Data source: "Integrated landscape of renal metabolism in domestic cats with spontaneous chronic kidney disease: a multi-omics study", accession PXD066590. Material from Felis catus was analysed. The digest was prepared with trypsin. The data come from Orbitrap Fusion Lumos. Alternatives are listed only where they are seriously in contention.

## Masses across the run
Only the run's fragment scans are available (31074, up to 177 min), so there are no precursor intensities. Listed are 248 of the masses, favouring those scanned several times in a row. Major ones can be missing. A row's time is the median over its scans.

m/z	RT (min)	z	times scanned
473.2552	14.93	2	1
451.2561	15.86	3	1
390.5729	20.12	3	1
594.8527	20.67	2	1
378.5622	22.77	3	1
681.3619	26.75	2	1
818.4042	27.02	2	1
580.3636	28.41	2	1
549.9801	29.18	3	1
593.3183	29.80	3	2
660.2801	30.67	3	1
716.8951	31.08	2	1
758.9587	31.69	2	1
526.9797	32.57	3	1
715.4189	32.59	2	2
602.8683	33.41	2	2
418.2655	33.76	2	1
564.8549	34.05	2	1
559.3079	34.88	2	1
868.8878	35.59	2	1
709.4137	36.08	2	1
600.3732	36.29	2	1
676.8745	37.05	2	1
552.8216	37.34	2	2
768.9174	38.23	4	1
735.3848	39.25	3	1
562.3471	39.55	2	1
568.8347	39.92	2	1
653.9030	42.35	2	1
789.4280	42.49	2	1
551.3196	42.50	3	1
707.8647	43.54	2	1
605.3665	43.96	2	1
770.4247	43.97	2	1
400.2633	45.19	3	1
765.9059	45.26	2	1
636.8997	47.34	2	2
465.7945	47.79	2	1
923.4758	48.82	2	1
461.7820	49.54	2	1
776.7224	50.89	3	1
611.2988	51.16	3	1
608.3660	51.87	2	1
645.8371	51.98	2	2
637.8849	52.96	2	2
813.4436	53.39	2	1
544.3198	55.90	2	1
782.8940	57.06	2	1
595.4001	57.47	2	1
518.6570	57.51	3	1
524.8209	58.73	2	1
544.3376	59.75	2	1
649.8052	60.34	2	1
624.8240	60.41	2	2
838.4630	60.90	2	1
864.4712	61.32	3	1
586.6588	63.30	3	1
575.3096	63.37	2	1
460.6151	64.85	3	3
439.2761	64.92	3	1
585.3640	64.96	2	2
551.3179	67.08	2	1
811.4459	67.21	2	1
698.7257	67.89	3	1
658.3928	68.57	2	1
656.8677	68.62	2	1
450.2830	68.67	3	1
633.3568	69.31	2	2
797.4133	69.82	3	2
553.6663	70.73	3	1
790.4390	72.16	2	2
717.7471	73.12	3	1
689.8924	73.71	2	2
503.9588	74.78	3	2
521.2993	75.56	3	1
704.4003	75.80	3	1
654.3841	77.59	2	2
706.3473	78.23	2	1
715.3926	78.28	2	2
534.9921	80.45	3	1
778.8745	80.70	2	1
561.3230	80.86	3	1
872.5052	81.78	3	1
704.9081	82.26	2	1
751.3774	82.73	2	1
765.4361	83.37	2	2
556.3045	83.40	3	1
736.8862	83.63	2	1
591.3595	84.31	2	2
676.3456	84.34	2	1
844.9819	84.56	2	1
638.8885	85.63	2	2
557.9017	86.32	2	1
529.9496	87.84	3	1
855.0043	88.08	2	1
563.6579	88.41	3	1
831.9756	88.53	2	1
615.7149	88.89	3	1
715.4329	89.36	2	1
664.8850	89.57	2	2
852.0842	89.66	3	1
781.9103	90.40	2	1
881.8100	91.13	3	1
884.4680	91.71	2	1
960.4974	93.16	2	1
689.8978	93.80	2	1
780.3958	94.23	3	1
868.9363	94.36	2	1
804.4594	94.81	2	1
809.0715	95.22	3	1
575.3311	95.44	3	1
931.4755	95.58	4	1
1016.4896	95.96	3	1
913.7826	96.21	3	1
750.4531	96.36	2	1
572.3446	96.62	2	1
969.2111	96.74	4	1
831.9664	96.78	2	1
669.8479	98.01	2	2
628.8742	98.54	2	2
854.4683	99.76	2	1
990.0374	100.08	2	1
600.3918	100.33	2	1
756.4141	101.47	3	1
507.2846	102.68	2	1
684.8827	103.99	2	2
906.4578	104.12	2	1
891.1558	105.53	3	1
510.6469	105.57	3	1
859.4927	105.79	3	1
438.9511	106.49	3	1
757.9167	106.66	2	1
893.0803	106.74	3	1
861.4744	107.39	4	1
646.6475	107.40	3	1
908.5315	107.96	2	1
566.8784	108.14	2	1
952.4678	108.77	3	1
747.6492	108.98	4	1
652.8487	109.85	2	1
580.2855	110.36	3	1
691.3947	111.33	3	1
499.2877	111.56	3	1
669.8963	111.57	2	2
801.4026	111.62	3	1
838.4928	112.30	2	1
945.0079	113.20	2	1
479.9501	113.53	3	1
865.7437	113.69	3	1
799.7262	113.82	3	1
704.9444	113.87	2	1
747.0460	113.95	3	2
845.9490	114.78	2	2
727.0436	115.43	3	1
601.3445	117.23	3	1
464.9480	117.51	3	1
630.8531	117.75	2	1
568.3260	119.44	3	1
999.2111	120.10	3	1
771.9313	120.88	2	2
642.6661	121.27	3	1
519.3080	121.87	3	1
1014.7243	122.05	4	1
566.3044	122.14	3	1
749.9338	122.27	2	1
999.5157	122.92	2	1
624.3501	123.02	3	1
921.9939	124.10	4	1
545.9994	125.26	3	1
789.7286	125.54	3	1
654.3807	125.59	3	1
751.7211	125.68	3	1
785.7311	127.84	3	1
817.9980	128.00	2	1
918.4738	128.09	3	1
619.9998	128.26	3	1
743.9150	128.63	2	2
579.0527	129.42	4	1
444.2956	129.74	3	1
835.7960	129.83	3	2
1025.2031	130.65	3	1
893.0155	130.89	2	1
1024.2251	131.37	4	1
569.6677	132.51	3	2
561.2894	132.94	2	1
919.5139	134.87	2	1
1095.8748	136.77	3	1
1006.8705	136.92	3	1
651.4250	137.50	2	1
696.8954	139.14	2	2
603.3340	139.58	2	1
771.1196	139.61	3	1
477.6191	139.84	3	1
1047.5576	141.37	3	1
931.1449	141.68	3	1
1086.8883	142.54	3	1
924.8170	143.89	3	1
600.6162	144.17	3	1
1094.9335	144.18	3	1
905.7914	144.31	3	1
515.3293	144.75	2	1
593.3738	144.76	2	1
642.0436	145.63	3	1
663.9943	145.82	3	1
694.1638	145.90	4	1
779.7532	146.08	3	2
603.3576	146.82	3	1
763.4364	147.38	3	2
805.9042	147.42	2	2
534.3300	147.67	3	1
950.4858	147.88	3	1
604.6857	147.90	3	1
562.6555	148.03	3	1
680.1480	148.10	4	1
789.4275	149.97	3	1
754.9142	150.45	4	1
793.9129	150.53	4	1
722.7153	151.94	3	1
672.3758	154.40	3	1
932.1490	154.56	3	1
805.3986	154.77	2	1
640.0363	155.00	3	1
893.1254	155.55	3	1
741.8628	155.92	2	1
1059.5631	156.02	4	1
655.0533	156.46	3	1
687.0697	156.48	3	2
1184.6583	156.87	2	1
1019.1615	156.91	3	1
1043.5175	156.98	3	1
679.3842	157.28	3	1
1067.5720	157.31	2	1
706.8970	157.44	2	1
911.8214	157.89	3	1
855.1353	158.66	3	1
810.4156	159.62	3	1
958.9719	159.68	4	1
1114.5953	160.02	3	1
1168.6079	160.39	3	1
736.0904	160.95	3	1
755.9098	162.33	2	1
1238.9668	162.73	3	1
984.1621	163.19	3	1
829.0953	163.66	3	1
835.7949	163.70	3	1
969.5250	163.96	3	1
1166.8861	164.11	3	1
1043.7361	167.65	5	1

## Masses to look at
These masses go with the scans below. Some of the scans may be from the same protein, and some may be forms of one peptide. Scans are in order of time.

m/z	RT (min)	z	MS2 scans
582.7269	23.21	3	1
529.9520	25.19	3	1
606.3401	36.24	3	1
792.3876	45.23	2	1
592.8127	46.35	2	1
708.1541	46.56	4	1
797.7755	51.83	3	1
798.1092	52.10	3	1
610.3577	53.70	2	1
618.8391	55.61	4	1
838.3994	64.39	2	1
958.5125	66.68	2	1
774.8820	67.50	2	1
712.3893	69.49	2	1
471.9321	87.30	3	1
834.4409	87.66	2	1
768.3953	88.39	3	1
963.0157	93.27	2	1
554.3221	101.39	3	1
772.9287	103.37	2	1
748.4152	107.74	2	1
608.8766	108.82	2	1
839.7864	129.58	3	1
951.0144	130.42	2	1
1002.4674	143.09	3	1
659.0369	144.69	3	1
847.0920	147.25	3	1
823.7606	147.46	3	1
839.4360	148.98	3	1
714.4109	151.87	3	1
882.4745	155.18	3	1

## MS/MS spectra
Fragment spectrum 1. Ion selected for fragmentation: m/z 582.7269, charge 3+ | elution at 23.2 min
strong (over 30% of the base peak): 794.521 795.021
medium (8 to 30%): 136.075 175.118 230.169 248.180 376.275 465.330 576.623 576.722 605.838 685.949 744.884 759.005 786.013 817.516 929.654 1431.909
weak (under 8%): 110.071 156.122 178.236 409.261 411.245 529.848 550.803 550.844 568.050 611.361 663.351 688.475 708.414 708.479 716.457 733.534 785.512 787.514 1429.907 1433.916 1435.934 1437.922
Peak labels:
y1 376.275
y2 733.534
y4 929.654
y4^2 465.330
y5^2 529.848
y6^2 708.479
b2 688.475
b3 817.516
b3^2 409.261
b6^2 685.949
parent-H2O^3 576.722
tag ion 230.169
Interpretation: [TMT6plex]-TK[TMT6plex]EPVK[TMT6plex]K[TMT6plex]
Match probability: 0.99

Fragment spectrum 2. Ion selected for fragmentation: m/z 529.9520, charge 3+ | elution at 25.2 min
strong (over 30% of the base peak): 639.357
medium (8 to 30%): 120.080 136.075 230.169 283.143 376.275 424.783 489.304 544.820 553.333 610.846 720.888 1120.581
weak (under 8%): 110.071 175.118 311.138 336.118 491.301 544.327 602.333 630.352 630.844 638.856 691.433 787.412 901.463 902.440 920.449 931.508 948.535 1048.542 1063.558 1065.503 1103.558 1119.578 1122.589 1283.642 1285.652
Peak labels:
y1 376.275
y2 491.301
y3^2 424.783
y4^2 489.304
y5^2 553.333
y6^2 610.846
y7^2 639.357
y8^2 720.888
b2 311.138
y5-H2O^2 544.327
y5-NH3^2 544.820
y6-NH3^2 602.333
y7-H2O^2 630.352
y7-NH3^2 630.844
a2 283.143
YGD internal 336.118
Imm-F 120.080
Imm-Y 136.075
tag ion 230.169
Interpretation: FYGDQEK[TMT6plex]DK[TMT6plex]
Match probability: 0.99

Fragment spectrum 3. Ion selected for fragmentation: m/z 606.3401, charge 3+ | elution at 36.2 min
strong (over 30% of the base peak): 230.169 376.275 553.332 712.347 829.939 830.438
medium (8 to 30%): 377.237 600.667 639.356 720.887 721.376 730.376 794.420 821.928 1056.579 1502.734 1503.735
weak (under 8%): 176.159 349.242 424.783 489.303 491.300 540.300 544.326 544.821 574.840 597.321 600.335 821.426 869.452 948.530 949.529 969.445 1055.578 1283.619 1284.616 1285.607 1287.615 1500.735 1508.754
Compared with scan 2, the neutral mass is about 229.16 Da heavier. Recurring here: scan 2's y1, y2, y3^2, y4^2, y5^2, y7^2 and y8^2. Shifted by that mass: that scan's b2 to 540.300.
Peak labels:
y1 376.275
y2 491.300
y3^2 424.783
y4^2 489.303
y5^2 553.332
y7^2 639.356
y8^2 720.887
b1 377.237
b2 540.300
b3 597.321
b4 712.347
b6 969.445
y5-H2O^2 544.326
y5-NH3^2 544.821
a1 349.242
parent-H2O^3 600.335
parent-NH3^3 600.667
tag ion 230.169
Interpretation: [TMT6plex]-FYGDQEK[TMT6plex]DK[TMT6plex]
Match probability: 0.99

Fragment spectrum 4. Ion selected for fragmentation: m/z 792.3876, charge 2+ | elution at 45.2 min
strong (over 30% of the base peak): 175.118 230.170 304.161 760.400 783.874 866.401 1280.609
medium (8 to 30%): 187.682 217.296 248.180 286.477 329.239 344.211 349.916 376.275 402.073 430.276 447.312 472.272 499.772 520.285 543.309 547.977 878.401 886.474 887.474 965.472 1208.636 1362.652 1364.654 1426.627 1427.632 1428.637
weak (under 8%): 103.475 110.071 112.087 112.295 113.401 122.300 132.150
Peak labels:
y1 175.118
y2 304.161
y7 878.401
b1 344.211
b2 472.272
b3 543.309
b5 866.401
b6 965.472
b9 1280.609
parent-NH3^2 783.874
Imm-R-NH3 112.087
tag ion 230.170
Interpretation: [TMT6plex]-NQAYC[Carbamidomethyl]VLSDER
Match probability: 0.99

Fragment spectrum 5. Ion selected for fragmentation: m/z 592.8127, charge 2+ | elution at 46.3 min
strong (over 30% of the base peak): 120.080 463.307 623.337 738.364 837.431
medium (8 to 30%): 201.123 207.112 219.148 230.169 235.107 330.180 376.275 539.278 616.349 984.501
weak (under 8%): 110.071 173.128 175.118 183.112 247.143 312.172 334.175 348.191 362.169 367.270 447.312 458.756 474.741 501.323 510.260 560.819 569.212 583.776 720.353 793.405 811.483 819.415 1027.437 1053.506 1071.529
Peak labels:
y1 376.275
y2 463.307
y3 623.337
y4 738.364
y5 837.431
y6 984.501
y7 1071.529
b2 201.123
b3 348.191
y4-H2O 720.353
y5-H2O 819.415
b2-H2O 183.112
b3-H2O 330.180
a2 173.128
SF-CO internal 207.112
FV-CO internal 219.148
SF internal 235.107
FV internal 247.143
SFV internal 334.175
FVD internal 362.169
Imm-F 120.080
tag ion 230.169
Interpretation: ISFVDC[Carbamidomethyl]SK[TMT6plex]
Match probability: 0.99

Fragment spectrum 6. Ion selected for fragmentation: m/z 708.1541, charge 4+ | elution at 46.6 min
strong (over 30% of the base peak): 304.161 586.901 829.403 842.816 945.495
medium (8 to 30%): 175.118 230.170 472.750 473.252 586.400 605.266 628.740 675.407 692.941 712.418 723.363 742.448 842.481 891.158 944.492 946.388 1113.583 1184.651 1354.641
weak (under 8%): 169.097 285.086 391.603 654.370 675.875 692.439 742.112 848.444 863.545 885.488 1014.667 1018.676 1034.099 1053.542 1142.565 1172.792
Peak labels:
y1 175.118
y2 304.161
y4 605.266
y7 946.388
y10^2 723.363
y12^2 829.403
b4 1172.792
b4^2 586.901
b4^3 391.603
b6^2 692.941
b9^3 628.740
b12^3 742.448
b14^3 842.816
y15-NH3^2 1113.583
PDAAK[TMT6plex] internal 712.418
tag ion 230.170
Interpretation: [TMT6plex]-K[TMT6plex]IK[TMT6plex]DPDAAK[TMT6plex]PEDWDER
Match probability: 0.90

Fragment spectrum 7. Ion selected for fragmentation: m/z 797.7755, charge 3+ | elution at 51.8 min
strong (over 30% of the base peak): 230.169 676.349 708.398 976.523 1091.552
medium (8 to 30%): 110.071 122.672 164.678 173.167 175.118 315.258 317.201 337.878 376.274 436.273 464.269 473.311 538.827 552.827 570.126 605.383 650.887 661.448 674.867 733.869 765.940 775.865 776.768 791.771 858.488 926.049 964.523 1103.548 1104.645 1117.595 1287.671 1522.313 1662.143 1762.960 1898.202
Peak labels:
y1 376.274
y3 605.383
y7 976.523
y8 1091.552
y10 1287.671
y12^2 858.488
y14^2 964.523
b1 317.201
b2 464.269
b4 676.349
b6 1104.645
b6^2 552.827
b8^2 650.887
b9^2 708.398
a2 436.273
parent-H2O^3 791.771
tag ion 230.169
Interpretation: [TMT6plex]-SFPDK[TMT6plex]APVN[Deamidated]GGEQTQK[TMT6plex]
Match probability: 0.99

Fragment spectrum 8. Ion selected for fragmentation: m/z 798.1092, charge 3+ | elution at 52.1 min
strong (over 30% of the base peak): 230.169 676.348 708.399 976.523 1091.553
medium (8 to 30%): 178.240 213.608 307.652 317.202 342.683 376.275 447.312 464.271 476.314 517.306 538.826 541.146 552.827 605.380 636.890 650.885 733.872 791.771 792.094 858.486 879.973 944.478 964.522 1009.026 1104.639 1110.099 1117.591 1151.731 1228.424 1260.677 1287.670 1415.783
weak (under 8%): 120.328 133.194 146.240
Peak labels:
y1 376.275
y3 605.380
y7 976.523
y8 1091.553
y10 1287.670
y12^2 858.486
y14^2 964.522
b1 317.202
b2 464.271
b4 676.348
b5^2 517.306
b6 1104.639
b6^2 552.827
b8^2 650.885
b9 1415.783
b9^2 708.399
parent-H2O^3 791.771
parent-NH3^3 792.094
tag ion 230.169
Interpretation: [TMT6plex]-SFPDK[TMT6plex]APVN[Deamidated]GGEQTQK[TMT6plex] picked at isotope +1
Match probability: 0.90

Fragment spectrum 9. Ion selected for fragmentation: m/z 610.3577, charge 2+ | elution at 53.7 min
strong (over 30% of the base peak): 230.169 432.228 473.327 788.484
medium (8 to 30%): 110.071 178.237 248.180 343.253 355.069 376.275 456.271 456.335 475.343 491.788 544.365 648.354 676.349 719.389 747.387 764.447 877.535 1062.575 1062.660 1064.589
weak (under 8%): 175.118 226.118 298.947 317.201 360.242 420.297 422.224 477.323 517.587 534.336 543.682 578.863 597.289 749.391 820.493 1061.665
Peak labels:
y1 376.275
y2 473.327
y3 544.365
y5 788.484
b1 317.201
b2 432.228
b4 676.349
b5 747.387
a4 648.354
a5 719.389
tag ion 230.169
Interpretation: [TMT6plex]-SDPFAPK[TMT6plex]
Match probability: 0.98

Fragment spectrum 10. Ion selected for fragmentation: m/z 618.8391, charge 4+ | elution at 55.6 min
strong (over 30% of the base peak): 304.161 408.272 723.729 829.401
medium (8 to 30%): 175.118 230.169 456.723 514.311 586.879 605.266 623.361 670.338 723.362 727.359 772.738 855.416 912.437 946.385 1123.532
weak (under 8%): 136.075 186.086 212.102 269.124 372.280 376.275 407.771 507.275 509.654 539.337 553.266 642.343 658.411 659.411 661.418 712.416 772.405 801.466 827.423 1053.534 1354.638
Relative to scan 6, the neutral mass is about 357.26 Da lighter. Shared peaks include that scan's y1, y2, y4, y7, y10^2 and y12^2. Shifted by that mass, divided by the ion's charge: that scan's b4^2 to 408.272 (b3^2 here), b6^2 to 514.311 (b5^2 here), b9^3 to 509.654 (b8^3 here), b12^3 to 623.361 (b11^3 here), b14^3 to 723.729 (b13^3 here).
Peak labels:
y1 175.118
y2 304.161
y4 605.266
y7 946.385
y10^2 723.362
y12^2 829.401
y12^3 553.266
b3^2 408.272
b5^2 514.311
b8^3 509.654
b11^3 623.361
b13^3 723.729
PDAAK[TMT6plex] internal 712.416
tag ion 230.169
Interpretation: [TMT6plex]-IK[TMT6plex]DPDAAK[TMT6plex]PEDWDER
Match probability: 0.90

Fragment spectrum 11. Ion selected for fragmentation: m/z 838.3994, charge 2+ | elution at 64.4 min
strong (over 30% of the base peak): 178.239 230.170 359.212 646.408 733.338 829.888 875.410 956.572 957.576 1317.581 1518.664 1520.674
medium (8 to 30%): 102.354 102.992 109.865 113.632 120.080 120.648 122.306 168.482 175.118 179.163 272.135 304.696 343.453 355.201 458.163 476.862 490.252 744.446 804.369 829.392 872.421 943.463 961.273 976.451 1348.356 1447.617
Peak labels:
y1 175.118
y7 872.421
y8 943.463
y11 1317.581
b1 359.212
b2 490.252
b4 733.338
b5 804.369
b6 875.410
b7 976.451
y2-NH3 272.135
parent-H2O^2 829.392
parent-NH3^2 829.888
Imm-F 120.080
tag ion 230.170
Interpretation: [TMT6plex]-EMNEAATFYTNR
Match probability: 0.99

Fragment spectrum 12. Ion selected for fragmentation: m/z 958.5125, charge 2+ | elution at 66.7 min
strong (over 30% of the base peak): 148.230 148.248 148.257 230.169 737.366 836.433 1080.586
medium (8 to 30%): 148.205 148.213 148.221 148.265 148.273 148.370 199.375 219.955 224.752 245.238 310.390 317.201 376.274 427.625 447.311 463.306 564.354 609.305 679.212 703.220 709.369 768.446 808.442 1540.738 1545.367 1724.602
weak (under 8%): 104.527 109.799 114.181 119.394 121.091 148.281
Peak labels:
y1 376.274
y2 463.306
y3 564.354
y5 768.446
y8 1080.586
b1 317.201
b3 609.305
b4 737.366
b5 836.433
b12 1540.738
a4 709.369
a5 808.442
tag ion 230.169
Interpretation: [TMT6plex]-SYEQVPSQGFTSK[TMT6plex]
Match probability: 0.99

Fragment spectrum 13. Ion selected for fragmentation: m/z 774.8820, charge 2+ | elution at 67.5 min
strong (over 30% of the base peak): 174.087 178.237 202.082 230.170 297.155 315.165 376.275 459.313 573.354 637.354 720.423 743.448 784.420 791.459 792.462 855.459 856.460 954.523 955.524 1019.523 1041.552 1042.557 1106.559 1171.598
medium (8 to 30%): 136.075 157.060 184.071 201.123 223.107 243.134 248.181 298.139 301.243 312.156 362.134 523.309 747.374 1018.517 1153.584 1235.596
Peak labels:
y1 376.275
y2 523.309
y3 637.354
y4 784.420
y5 855.459
y6 1018.517
b2 202.082
b3 315.165
y2-CH4SO 459.313
y3-CH4SO 573.354
y4-CH4SO 720.423
y5-CH4SO 791.459
y6-CH4SO 954.523
y7-CH4SO 1041.552
b2-H2O 184.071
b3-H2O 297.155
b3-NH3 298.139
a2 174.087
Imm-Y 136.075
tag ion 230.170
Interpretation: NSLESYAFNM[Oxidation]K[TMT6plex]
Match probability: 0.99

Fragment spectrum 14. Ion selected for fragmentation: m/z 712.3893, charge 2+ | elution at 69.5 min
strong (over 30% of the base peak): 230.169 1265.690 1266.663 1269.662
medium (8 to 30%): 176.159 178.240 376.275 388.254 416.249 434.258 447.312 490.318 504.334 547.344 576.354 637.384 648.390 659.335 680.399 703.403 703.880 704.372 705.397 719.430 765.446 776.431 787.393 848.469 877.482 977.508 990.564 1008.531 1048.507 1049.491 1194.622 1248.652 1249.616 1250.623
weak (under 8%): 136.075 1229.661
Peak labels:
y1 376.275
y2 490.318
y3 637.384
y4 765.446
y6 1008.531
b1 416.249
b3 659.335
b4 787.393
b6 1048.507
a1 388.254
parent-NH3^2 703.880
tag ion 230.169
Interpretation: [TMT6plex]-WNEQFNK[TMT6plex]
Match probability: 0.99

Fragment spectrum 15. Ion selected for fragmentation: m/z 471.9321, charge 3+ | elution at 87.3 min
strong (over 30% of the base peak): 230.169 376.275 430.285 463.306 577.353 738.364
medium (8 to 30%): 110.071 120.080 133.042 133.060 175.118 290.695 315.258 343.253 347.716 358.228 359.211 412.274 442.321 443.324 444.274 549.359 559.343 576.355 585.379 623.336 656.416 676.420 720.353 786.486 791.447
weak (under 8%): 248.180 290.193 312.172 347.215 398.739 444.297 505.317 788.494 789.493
Compared with scan 5, the neutral mass is about 229.16 Da heavier. The peaks in common include scan 5's y1, y2, y3 and y4. Shifted by that mass: that scan's b2 to 430.285, b3 to 577.353.
Peak labels:
y1 376.275
y2 463.306
y3 623.336
y3^2 312.172
y4 738.364
b1 343.253
b2 430.285
b3 577.353
b4 676.420
b5 791.447
y4-H2O 720.353
b2-H2O 412.274
b3-H2O 559.343
a1 315.258
a3 549.359
Imm-F 120.080
Imm-C(cam) 133.042
tag ion 230.169
Interpretation: [TMT6plex]-ISFVDC[Carbamidomethyl]SK[TMT6plex]
Match probability: 0.99

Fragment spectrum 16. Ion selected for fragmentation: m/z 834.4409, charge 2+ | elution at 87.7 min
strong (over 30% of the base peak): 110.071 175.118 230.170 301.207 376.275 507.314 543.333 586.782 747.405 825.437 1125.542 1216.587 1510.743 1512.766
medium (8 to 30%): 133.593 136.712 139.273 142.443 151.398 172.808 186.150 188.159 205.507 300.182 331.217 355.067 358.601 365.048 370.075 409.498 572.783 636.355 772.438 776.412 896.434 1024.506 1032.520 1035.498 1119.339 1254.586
Peak labels:
y1 376.275
y2 507.314
y3 636.355
y5 896.434
y6 1024.506
y7 1125.542
y8 1254.586
b1 301.207
b3 543.333
b5 772.438
b7 1032.520
parent-H2O^2 825.437
tag ion 230.170
Interpretation: [TMT6plex]-ALETQMEEMK[TMT6plex]
Match probability: 0.99

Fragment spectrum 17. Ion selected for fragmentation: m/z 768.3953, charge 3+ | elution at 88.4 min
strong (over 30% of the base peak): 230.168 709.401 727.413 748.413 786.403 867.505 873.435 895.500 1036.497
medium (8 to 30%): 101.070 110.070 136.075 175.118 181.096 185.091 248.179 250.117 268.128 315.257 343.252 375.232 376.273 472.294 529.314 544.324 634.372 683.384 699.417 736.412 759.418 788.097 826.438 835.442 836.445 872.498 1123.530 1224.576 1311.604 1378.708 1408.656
Peak labels:
y1 175.118
y3 375.232
y7 786.403
y8 873.435
y9 1036.497
y10 1123.530
y11 1224.576
y12 1311.604
y13 1408.656
b1 343.252
b2 472.294
b3 529.314
b5 727.413
b7 895.500
b5-H2O 709.401
a1 315.257
a5 699.417
a7 867.505
PS internal 185.091
Imm-Q 101.070
Imm-Y 136.075
tag ion 230.168
Interpretation: [TMT6plex]-LEGPTPAPSTSYSPQADSLR
Match probability: 0.99

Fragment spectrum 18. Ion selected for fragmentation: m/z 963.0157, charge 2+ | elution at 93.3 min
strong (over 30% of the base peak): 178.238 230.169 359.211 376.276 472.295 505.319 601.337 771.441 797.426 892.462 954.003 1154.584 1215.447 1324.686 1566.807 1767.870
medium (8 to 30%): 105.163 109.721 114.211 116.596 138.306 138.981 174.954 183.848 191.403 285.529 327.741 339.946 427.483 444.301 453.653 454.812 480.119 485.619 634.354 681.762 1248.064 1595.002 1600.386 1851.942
Peak labels:
y1 376.276
y2 505.319
y3 634.354
y4 797.426
y7 1154.584
y9 1324.686
y11 1566.807
b1 359.211
b2 472.295
b3 601.337
b5 771.441
a2 444.301
parent-H2O^2 954.003
tag ion 230.169
Interpretation: [TMT6plex]-EIEGLTQQYEEK[TMT6plex]
Match probability: 0.99

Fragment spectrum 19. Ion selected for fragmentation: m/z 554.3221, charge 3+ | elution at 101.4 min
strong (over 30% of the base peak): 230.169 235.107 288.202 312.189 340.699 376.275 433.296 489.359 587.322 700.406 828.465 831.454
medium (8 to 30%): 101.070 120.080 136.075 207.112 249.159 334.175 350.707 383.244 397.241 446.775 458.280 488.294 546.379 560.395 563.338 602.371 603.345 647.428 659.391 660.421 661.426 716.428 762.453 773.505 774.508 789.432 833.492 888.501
Peak labels:
y1 376.275
y2 489.359
y3 560.395
y4 647.428
y5 762.453
y6 833.492
b2 458.280
b3 587.322
b4 700.406
b5 828.465
Imm-Q 101.070
tag ion 230.169
Interpretation: [TMT6plex]-DLELQADSAIK[TMT6plex]
Match probability: 0.99

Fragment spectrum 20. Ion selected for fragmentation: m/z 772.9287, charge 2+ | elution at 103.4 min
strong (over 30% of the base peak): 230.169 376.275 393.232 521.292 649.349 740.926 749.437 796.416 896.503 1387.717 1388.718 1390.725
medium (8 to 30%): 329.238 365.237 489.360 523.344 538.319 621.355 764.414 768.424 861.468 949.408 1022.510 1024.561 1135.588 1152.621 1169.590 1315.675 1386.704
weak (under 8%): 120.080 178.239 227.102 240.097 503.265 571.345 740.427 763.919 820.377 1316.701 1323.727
Peak labels:
y1 376.275
y2 523.344
y4 749.437
y5 896.503
y6 1024.561
y7 1152.621
b1 393.232
b2 521.292
b3 649.349
b4 796.416
b6 1022.510
y7-NH3 1135.588
a1 365.237
a3 621.355
a4 768.424
parent-H2O^2 763.919
parent-NH3^2 764.414
PE internal 227.102
Imm-F 120.080
tag ion 230.169
Interpretation: [TMT6plex]-YQQFPEFK[TMT6plex]
Match probability: 0.99

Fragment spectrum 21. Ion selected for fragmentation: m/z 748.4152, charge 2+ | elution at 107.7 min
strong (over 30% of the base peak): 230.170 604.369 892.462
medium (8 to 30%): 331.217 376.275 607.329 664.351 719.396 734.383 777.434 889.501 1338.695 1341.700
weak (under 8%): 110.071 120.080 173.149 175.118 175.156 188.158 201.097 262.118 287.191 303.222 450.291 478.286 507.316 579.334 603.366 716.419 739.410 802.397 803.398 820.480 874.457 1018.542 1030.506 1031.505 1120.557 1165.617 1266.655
Peak labels:
y1 376.275
y2 507.316
y3 604.369
y4 719.396
y6 889.501
y7 1018.542
y8 1165.617
b1 331.217
b2 478.286
b3 607.329
b4 664.351
b5 777.434
b6 892.462
b8 1120.557
b6-H2O 874.457
a1 303.222
a2 450.291
a3 579.334
parent-H2O^2 739.410
Imm-F 120.080
tag ion 230.170
Interpretation: [TMT6plex]-TFEGIDPMK[TMT6plex]
Match probability: 0.99

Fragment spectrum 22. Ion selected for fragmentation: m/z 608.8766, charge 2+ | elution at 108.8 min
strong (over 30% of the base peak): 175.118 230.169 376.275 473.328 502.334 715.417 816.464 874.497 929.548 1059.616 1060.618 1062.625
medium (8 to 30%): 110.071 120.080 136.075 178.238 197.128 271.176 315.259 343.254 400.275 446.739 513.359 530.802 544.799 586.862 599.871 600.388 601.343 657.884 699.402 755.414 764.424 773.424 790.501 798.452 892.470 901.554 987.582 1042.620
Peak labels:
y1 175.118
y4 502.334
y8 874.497
b1 343.254
b2 400.275
b3 513.359
b4 600.388
b5 715.417
b6 816.464
b7 929.548
y2-NH3 271.176
b6-H2O 798.452
a1 315.259
a7 901.554
parent-H2O^2 599.871
tag ion 230.169
Interpretation: [TMT6plex]-LGISDTLIR
Match probability: 0.99

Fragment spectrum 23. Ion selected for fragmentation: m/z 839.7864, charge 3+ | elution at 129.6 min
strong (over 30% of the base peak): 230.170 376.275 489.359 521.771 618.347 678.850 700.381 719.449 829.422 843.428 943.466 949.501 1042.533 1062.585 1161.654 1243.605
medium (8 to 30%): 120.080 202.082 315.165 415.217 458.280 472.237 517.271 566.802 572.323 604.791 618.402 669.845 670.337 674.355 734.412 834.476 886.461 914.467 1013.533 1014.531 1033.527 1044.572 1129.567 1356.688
Peak labels:
y1 376.275
y2 489.359
y3 618.402
y4 719.449
y5 834.476
y6 949.501
y7 1062.585
y8 1161.654
b2 458.280
b3 572.323
b4 700.381
b5 829.422
b6 943.466
b7 1042.533
b8 1129.567
b9 1243.605
b10 1356.688
y7-H2O 1044.572
SN internal 202.082
SNL internal 315.165
tag ion 230.170
Interpretation: [TMT6plex]-VENQENVSNLVIDDTELK[TMT6plex]
Match probability: 0.99

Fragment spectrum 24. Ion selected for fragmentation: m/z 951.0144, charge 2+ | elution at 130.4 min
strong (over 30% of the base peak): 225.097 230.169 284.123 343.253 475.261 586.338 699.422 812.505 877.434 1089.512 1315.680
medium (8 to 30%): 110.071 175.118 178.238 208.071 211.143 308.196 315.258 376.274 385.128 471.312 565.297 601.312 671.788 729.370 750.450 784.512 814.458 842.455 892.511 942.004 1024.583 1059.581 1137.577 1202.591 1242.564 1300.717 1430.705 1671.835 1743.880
Peak labels:
y1 175.118
y4 475.261
y8 877.434
y10 1089.512
y11 1202.591
y12 1315.680
y13 1430.705
b1 343.253
b2 471.312
b3 586.338
b4 699.422
b5 812.505
b7 1024.583
a1 315.258
a5 784.512
parent-H2O^2 942.004
LP internal 211.143
tag ion 230.169
Interpretation: [TMT6plex]-IQDLLPDSSIDAQTR
Match probability: 0.99

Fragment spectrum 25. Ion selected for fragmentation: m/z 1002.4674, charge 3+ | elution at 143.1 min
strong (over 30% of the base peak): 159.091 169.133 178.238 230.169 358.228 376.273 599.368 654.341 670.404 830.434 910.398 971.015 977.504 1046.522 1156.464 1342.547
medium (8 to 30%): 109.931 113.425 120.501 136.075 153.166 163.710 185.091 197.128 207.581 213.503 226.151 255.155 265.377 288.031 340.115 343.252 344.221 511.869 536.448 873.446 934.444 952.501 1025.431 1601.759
Peak labels:
y8 910.398
y9 1025.431
y10 1156.464
y11 1342.547
b1 358.228
b3 599.368
b4 670.404
b5 830.434
b6 977.504
b7-H2O 1046.522
Imm-W 159.091
tag ion 230.169
Interpretation: [TMT6plex]-QLQAC[Carbamidomethyl]FSISDSPVWMDSSTTAQC[Carbamidomethyl]R picked at isotope +1
Match probability: 0.90

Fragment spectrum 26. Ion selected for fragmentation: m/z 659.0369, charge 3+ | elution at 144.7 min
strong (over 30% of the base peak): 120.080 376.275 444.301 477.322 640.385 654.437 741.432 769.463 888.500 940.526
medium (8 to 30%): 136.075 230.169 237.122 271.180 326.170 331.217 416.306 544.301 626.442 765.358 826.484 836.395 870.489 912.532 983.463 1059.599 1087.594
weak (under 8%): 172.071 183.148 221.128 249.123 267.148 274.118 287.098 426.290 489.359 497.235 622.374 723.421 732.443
Peak labels:
y1 376.275
y2 477.322
y3 640.385
y4 741.432
y5 888.500
b1 331.217
b2 444.301
b4 654.437
b5 769.463
b6 826.484
b7 940.526
b8 1087.594
y3-H2O 622.374
y4-H2O 723.421
y5-H2O 870.489
b2-H2O 426.290
a2 416.306
a4 626.442
a7 912.532
a8 1059.599
GN internal 172.071
FT-CO internal 221.128
FT internal 249.123
DGN internal 287.098
PID internal 326.170
PIDGN internal 497.235
Imm-F 120.080
Imm-Y 136.075
tag ion 230.169
Interpretation: [TMT6plex]-TIPIDGNFFTYTK[TMT6plex]
Match probability: 0.99

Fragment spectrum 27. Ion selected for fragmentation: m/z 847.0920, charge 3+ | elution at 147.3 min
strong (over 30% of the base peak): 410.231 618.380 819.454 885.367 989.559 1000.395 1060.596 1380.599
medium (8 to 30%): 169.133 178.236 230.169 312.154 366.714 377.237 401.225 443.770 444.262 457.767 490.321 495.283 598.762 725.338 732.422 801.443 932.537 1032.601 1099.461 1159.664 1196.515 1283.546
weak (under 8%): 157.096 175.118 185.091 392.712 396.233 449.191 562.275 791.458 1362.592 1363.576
Peak labels:
y1 175.118
y3 449.191
y4 562.275
y5 725.338
y6 885.367
y7 1000.395
y8 1099.461
y9 1196.515
y9^2 598.762
y10 1283.546
y11 1380.599
b1 377.237
b2 490.321
b3 618.380
b4 732.422
b5 819.454
b6 932.537
b7 989.559
b8 1060.596
b9 1159.664
y11-H2O 1362.592
y11-NH3 1363.576
b5-H2O 801.443
a5 791.458
a8 1032.601
PS-CO internal 157.096
PS internal 185.091
PVD internal 312.154
tag ion 230.169
Interpretation: [TMT6plex]-FLQNSLGAVPSPVDC[Carbamidomethyl]YLC[Carbamidomethyl]NR
Match probability: 0.99

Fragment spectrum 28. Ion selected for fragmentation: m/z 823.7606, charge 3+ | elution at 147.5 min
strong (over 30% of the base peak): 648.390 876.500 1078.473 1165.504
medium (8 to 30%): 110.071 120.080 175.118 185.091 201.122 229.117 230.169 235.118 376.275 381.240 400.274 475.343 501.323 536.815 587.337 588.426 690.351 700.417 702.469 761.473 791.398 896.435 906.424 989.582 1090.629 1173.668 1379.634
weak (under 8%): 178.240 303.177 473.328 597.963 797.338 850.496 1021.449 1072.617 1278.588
Peak labels:
y1 175.118
y2 303.177
y6 690.351
y7 791.398
y8 906.424
y9 1021.449
y10 1078.473
y11 1165.504
y12 1278.588
y13 1379.634
b2 400.274
b3 501.323
b4 648.390
b5 761.473
b6 876.500
b7 989.582
b8 1090.629
b8-H2O 1072.617
b9-H2O 1173.668
a3 473.328
VT internal 201.122
ID internal 229.117
Imm-F 120.080
tag ion 230.169
Interpretation: [TMT6plex]-AVTFIDLTTLSGDDTSSNVQR
Match probability: 0.99

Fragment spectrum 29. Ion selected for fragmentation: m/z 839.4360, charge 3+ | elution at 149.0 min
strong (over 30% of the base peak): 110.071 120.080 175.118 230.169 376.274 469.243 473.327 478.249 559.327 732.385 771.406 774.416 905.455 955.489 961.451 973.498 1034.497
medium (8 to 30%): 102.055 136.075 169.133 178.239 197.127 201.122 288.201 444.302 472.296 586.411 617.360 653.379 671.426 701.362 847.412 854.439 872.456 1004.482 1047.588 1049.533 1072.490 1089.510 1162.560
Peak labels:
y1 175.118
y2 288.201
y5 617.360
y6 732.385
y7 847.412
y8 961.451
y9 1089.510
b2 472.296
b3 559.327
b5 771.406
b6 872.456
b7 973.498
y9-NH3 1072.490
b6-H2O 854.439
b7-H2O 955.489
a2 444.302
Imm-E 102.055
tag ion 230.169
Interpretation: [TMT6plex]-EISPDTTLLDLQNN[Deamidated]DISELR
Match probability: 0.98

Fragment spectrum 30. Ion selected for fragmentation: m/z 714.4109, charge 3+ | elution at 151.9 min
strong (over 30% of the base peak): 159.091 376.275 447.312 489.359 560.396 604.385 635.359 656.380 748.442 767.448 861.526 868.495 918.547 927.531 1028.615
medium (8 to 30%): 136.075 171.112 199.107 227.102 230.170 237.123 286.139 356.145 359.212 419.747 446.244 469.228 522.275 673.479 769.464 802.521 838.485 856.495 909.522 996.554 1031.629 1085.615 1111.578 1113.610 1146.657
Peak labels:
y1 376.275
y2 447.312
y3 560.396
y4 673.479
y5 802.521
y7 1028.615
b1 359.212
b2 446.244
b4 656.380
b5 769.464
b6 856.495
b7 927.531
b8 1113.610
b6-H2O 838.485
b7-H2O 909.522
a8 1085.615
PE-CO internal 199.107
PE internal 227.102
PEE internal 356.145
PEEL internal 469.228
Imm-W 159.091
tag ion 230.170
Interpretation: [TMT6plex]-ESPLISAWPEELIAK[TMT6plex]
Match probability: 0.99

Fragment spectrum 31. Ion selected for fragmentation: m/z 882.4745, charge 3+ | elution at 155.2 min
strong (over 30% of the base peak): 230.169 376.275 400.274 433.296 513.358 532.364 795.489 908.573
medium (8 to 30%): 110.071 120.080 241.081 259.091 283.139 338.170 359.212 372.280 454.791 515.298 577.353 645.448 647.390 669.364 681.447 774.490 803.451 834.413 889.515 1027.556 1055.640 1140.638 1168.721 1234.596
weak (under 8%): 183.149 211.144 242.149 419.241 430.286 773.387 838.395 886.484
Peak labels:
y1 376.275
y2 433.296
y3 532.364
y4 645.448
y5 774.490
y6 889.515
y9 1234.596
b2 400.274
b3 513.358
b5 681.447
b6 795.489
b7 908.573
b8 1055.640
b9 1168.721
a2 372.280
IP-CO internal 183.149
IP internal 211.144
LQ internal 242.149
PAN internal 283.139
Imm-F 120.080
tag ion 230.169
Interpretation: [TMT6plex]-GIIPANLFLQDDDDDELVGK[TMT6plex]
Match probability: 0.99

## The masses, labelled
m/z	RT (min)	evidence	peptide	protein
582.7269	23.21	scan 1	[TMT6plex]-TK[TMT6plex]EPVK[TMT6plex]K[TMT6plex]	HNRNPD
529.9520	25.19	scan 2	FYGDQEK[TMT6plex]DK[TMT6plex]	CALR
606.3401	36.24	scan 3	[TMT6plex]-FYGDQEK[TMT6plex]DK[TMT6plex]	CALR
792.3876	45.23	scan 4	[TMT6plex]-NQAYC[Carbamidomethyl]VLSDER	H6PD
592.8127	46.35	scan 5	ISFVDC[Carbamidomethyl]SK[TMT6plex]	CTH
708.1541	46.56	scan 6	[TMT6plex]-K[TMT6plex]IK[TMT6plex]DPDAAK[TMT6plex]PEDWDER	CALR
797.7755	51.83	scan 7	[TMT6plex]-SFPDK[TMT6plex]APVN[Deamidated]GGEQTQK[TMT6plex]	TJP1
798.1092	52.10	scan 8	[TMT6plex]-SFPDK[TMT6plex]APVN[Deamidated]GGEQTQK[TMT6plex] picked at isotope +1	TJP1
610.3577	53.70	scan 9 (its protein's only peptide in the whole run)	[TMT6plex]-SDPFAPK[TMT6plex]	THRAP3 (rests on one peptide)
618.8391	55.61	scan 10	[TMT6plex]-IK[TMT6plex]DPDAAK[TMT6plex]PEDWDER	CALR
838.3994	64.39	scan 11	[TMT6plex]-EMNEAATFYTNR	a variant or close relative of CAP1
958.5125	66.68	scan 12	[TMT6plex]-SYEQVPSQGFTSK[TMT6plex]	TJP1
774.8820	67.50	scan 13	NSLESYAFNM[Oxidation]K[TMT6plex]	HSPA8
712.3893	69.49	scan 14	[TMT6plex]-WNEQFNK[TMT6plex]	SERPINB9
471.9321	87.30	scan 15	[TMT6plex]-ISFVDC[Carbamidomethyl]SK[TMT6plex]	CTH
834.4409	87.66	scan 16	[TMT6plex]-ALETQMEEMK[TMT6plex]	MYH11
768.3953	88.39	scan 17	[TMT6plex]-LEGPTPAPSTSYSPQADSLR	TJP1
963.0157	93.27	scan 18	[TMT6plex]-EIEGLTQQYEEK[TMT6plex]	MYH11
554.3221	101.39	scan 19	[TMT6plex]-DLELQADSAIK[TMT6plex]	MYH11
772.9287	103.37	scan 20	[TMT6plex]-YQQFPEFK[TMT6plex]	COX15
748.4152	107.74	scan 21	[TMT6plex]-TFEGIDPMK[TMT6plex]	GDI2
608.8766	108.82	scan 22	[TMT6plex]-LGISDTLIR	CTH
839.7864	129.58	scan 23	[TMT6plex]-VENQENVSNLVIDDTELK[TMT6plex]	CAP1
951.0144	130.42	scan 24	[TMT6plex]-IQDLLPDSSIDAQTR	SERPINB9
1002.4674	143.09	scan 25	[TMT6plex]-QLQAC[Carbamidomethyl]FSISDSPVWMDSSTTAQC[Carbamidomethyl]R picked at isotope +1	XYLB
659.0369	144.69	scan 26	[TMT6plex]-TIPIDGNFFTYTK[TMT6plex]	ALDH1A1
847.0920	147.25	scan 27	[TMT6plex]-FLQNSLGAVPSPVDC[Carbamidomethyl]YLC[Carbamidomethyl]NR	CTH
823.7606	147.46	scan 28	[TMT6plex]-AVTFIDLTTLSGDDTSSNVQR	DERA
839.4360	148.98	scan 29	[TMT6plex]-EISPDTTLLDLQNN[Deamidated]DISELR	ATP2B3
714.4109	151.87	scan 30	[TMT6plex]-ESPLISAWPEELIAK[TMT6plex]	H6PD
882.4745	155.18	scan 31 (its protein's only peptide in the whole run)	[TMT6plex]-GIIPANLFLQDDDDDELVGK[TMT6plex]	WFS1 (rests on one peptide)

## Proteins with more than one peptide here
- Scans 2, 3, 6 and 10: 3 peptides of Calreticulin (CALR, A0ABI8ARZ6). These scans cover residues 56-64 and 207-222 of its 417 residues.
- Scans 4 and 30: 2 peptides of Hexose-6-phosphate dehydrogenase/glucose 1-dehydrogenase (H6PD, A0ABI8AH70). These scans cover residues 543-553 and 721-735 of its 960 residues.
- Scans 5, 15, 22 and 27: 3 peptides of Cystathionine gamma-lyase (CTH, A0ABI7Y2U1). These scans cover residues 132-139, 238-257 and 367-375 of its 405 residues.
- Scans 7, 8, 12 and 17: 3 peptides of Tight junction protein 1 (TJP1, A0ABI7WLL3). These scans cover residues 1182-1201, 1424-1436 and 1743-1758 of its 1994 residues.
- Scans 11 and 23: 2 peptides of Adenylyl cyclase-associated protein (CAP1, A0ABI8AJ08) or of its close relatives.
- Scans 14 and 24: 2 peptides of Serpin domain-containing protein (SERPINB9, A0ABI7XTT4). These scans cover residues 216-230 and 243-249 of its 447 residues.
- Scans 16, 18 and 19: 3 peptides of Myosin heavy chain 11 (MYH11, A0ABI7XLU1). These scans cover residues 1407-1418, 1543-1552 and 1635-1645 of its 1979 residues.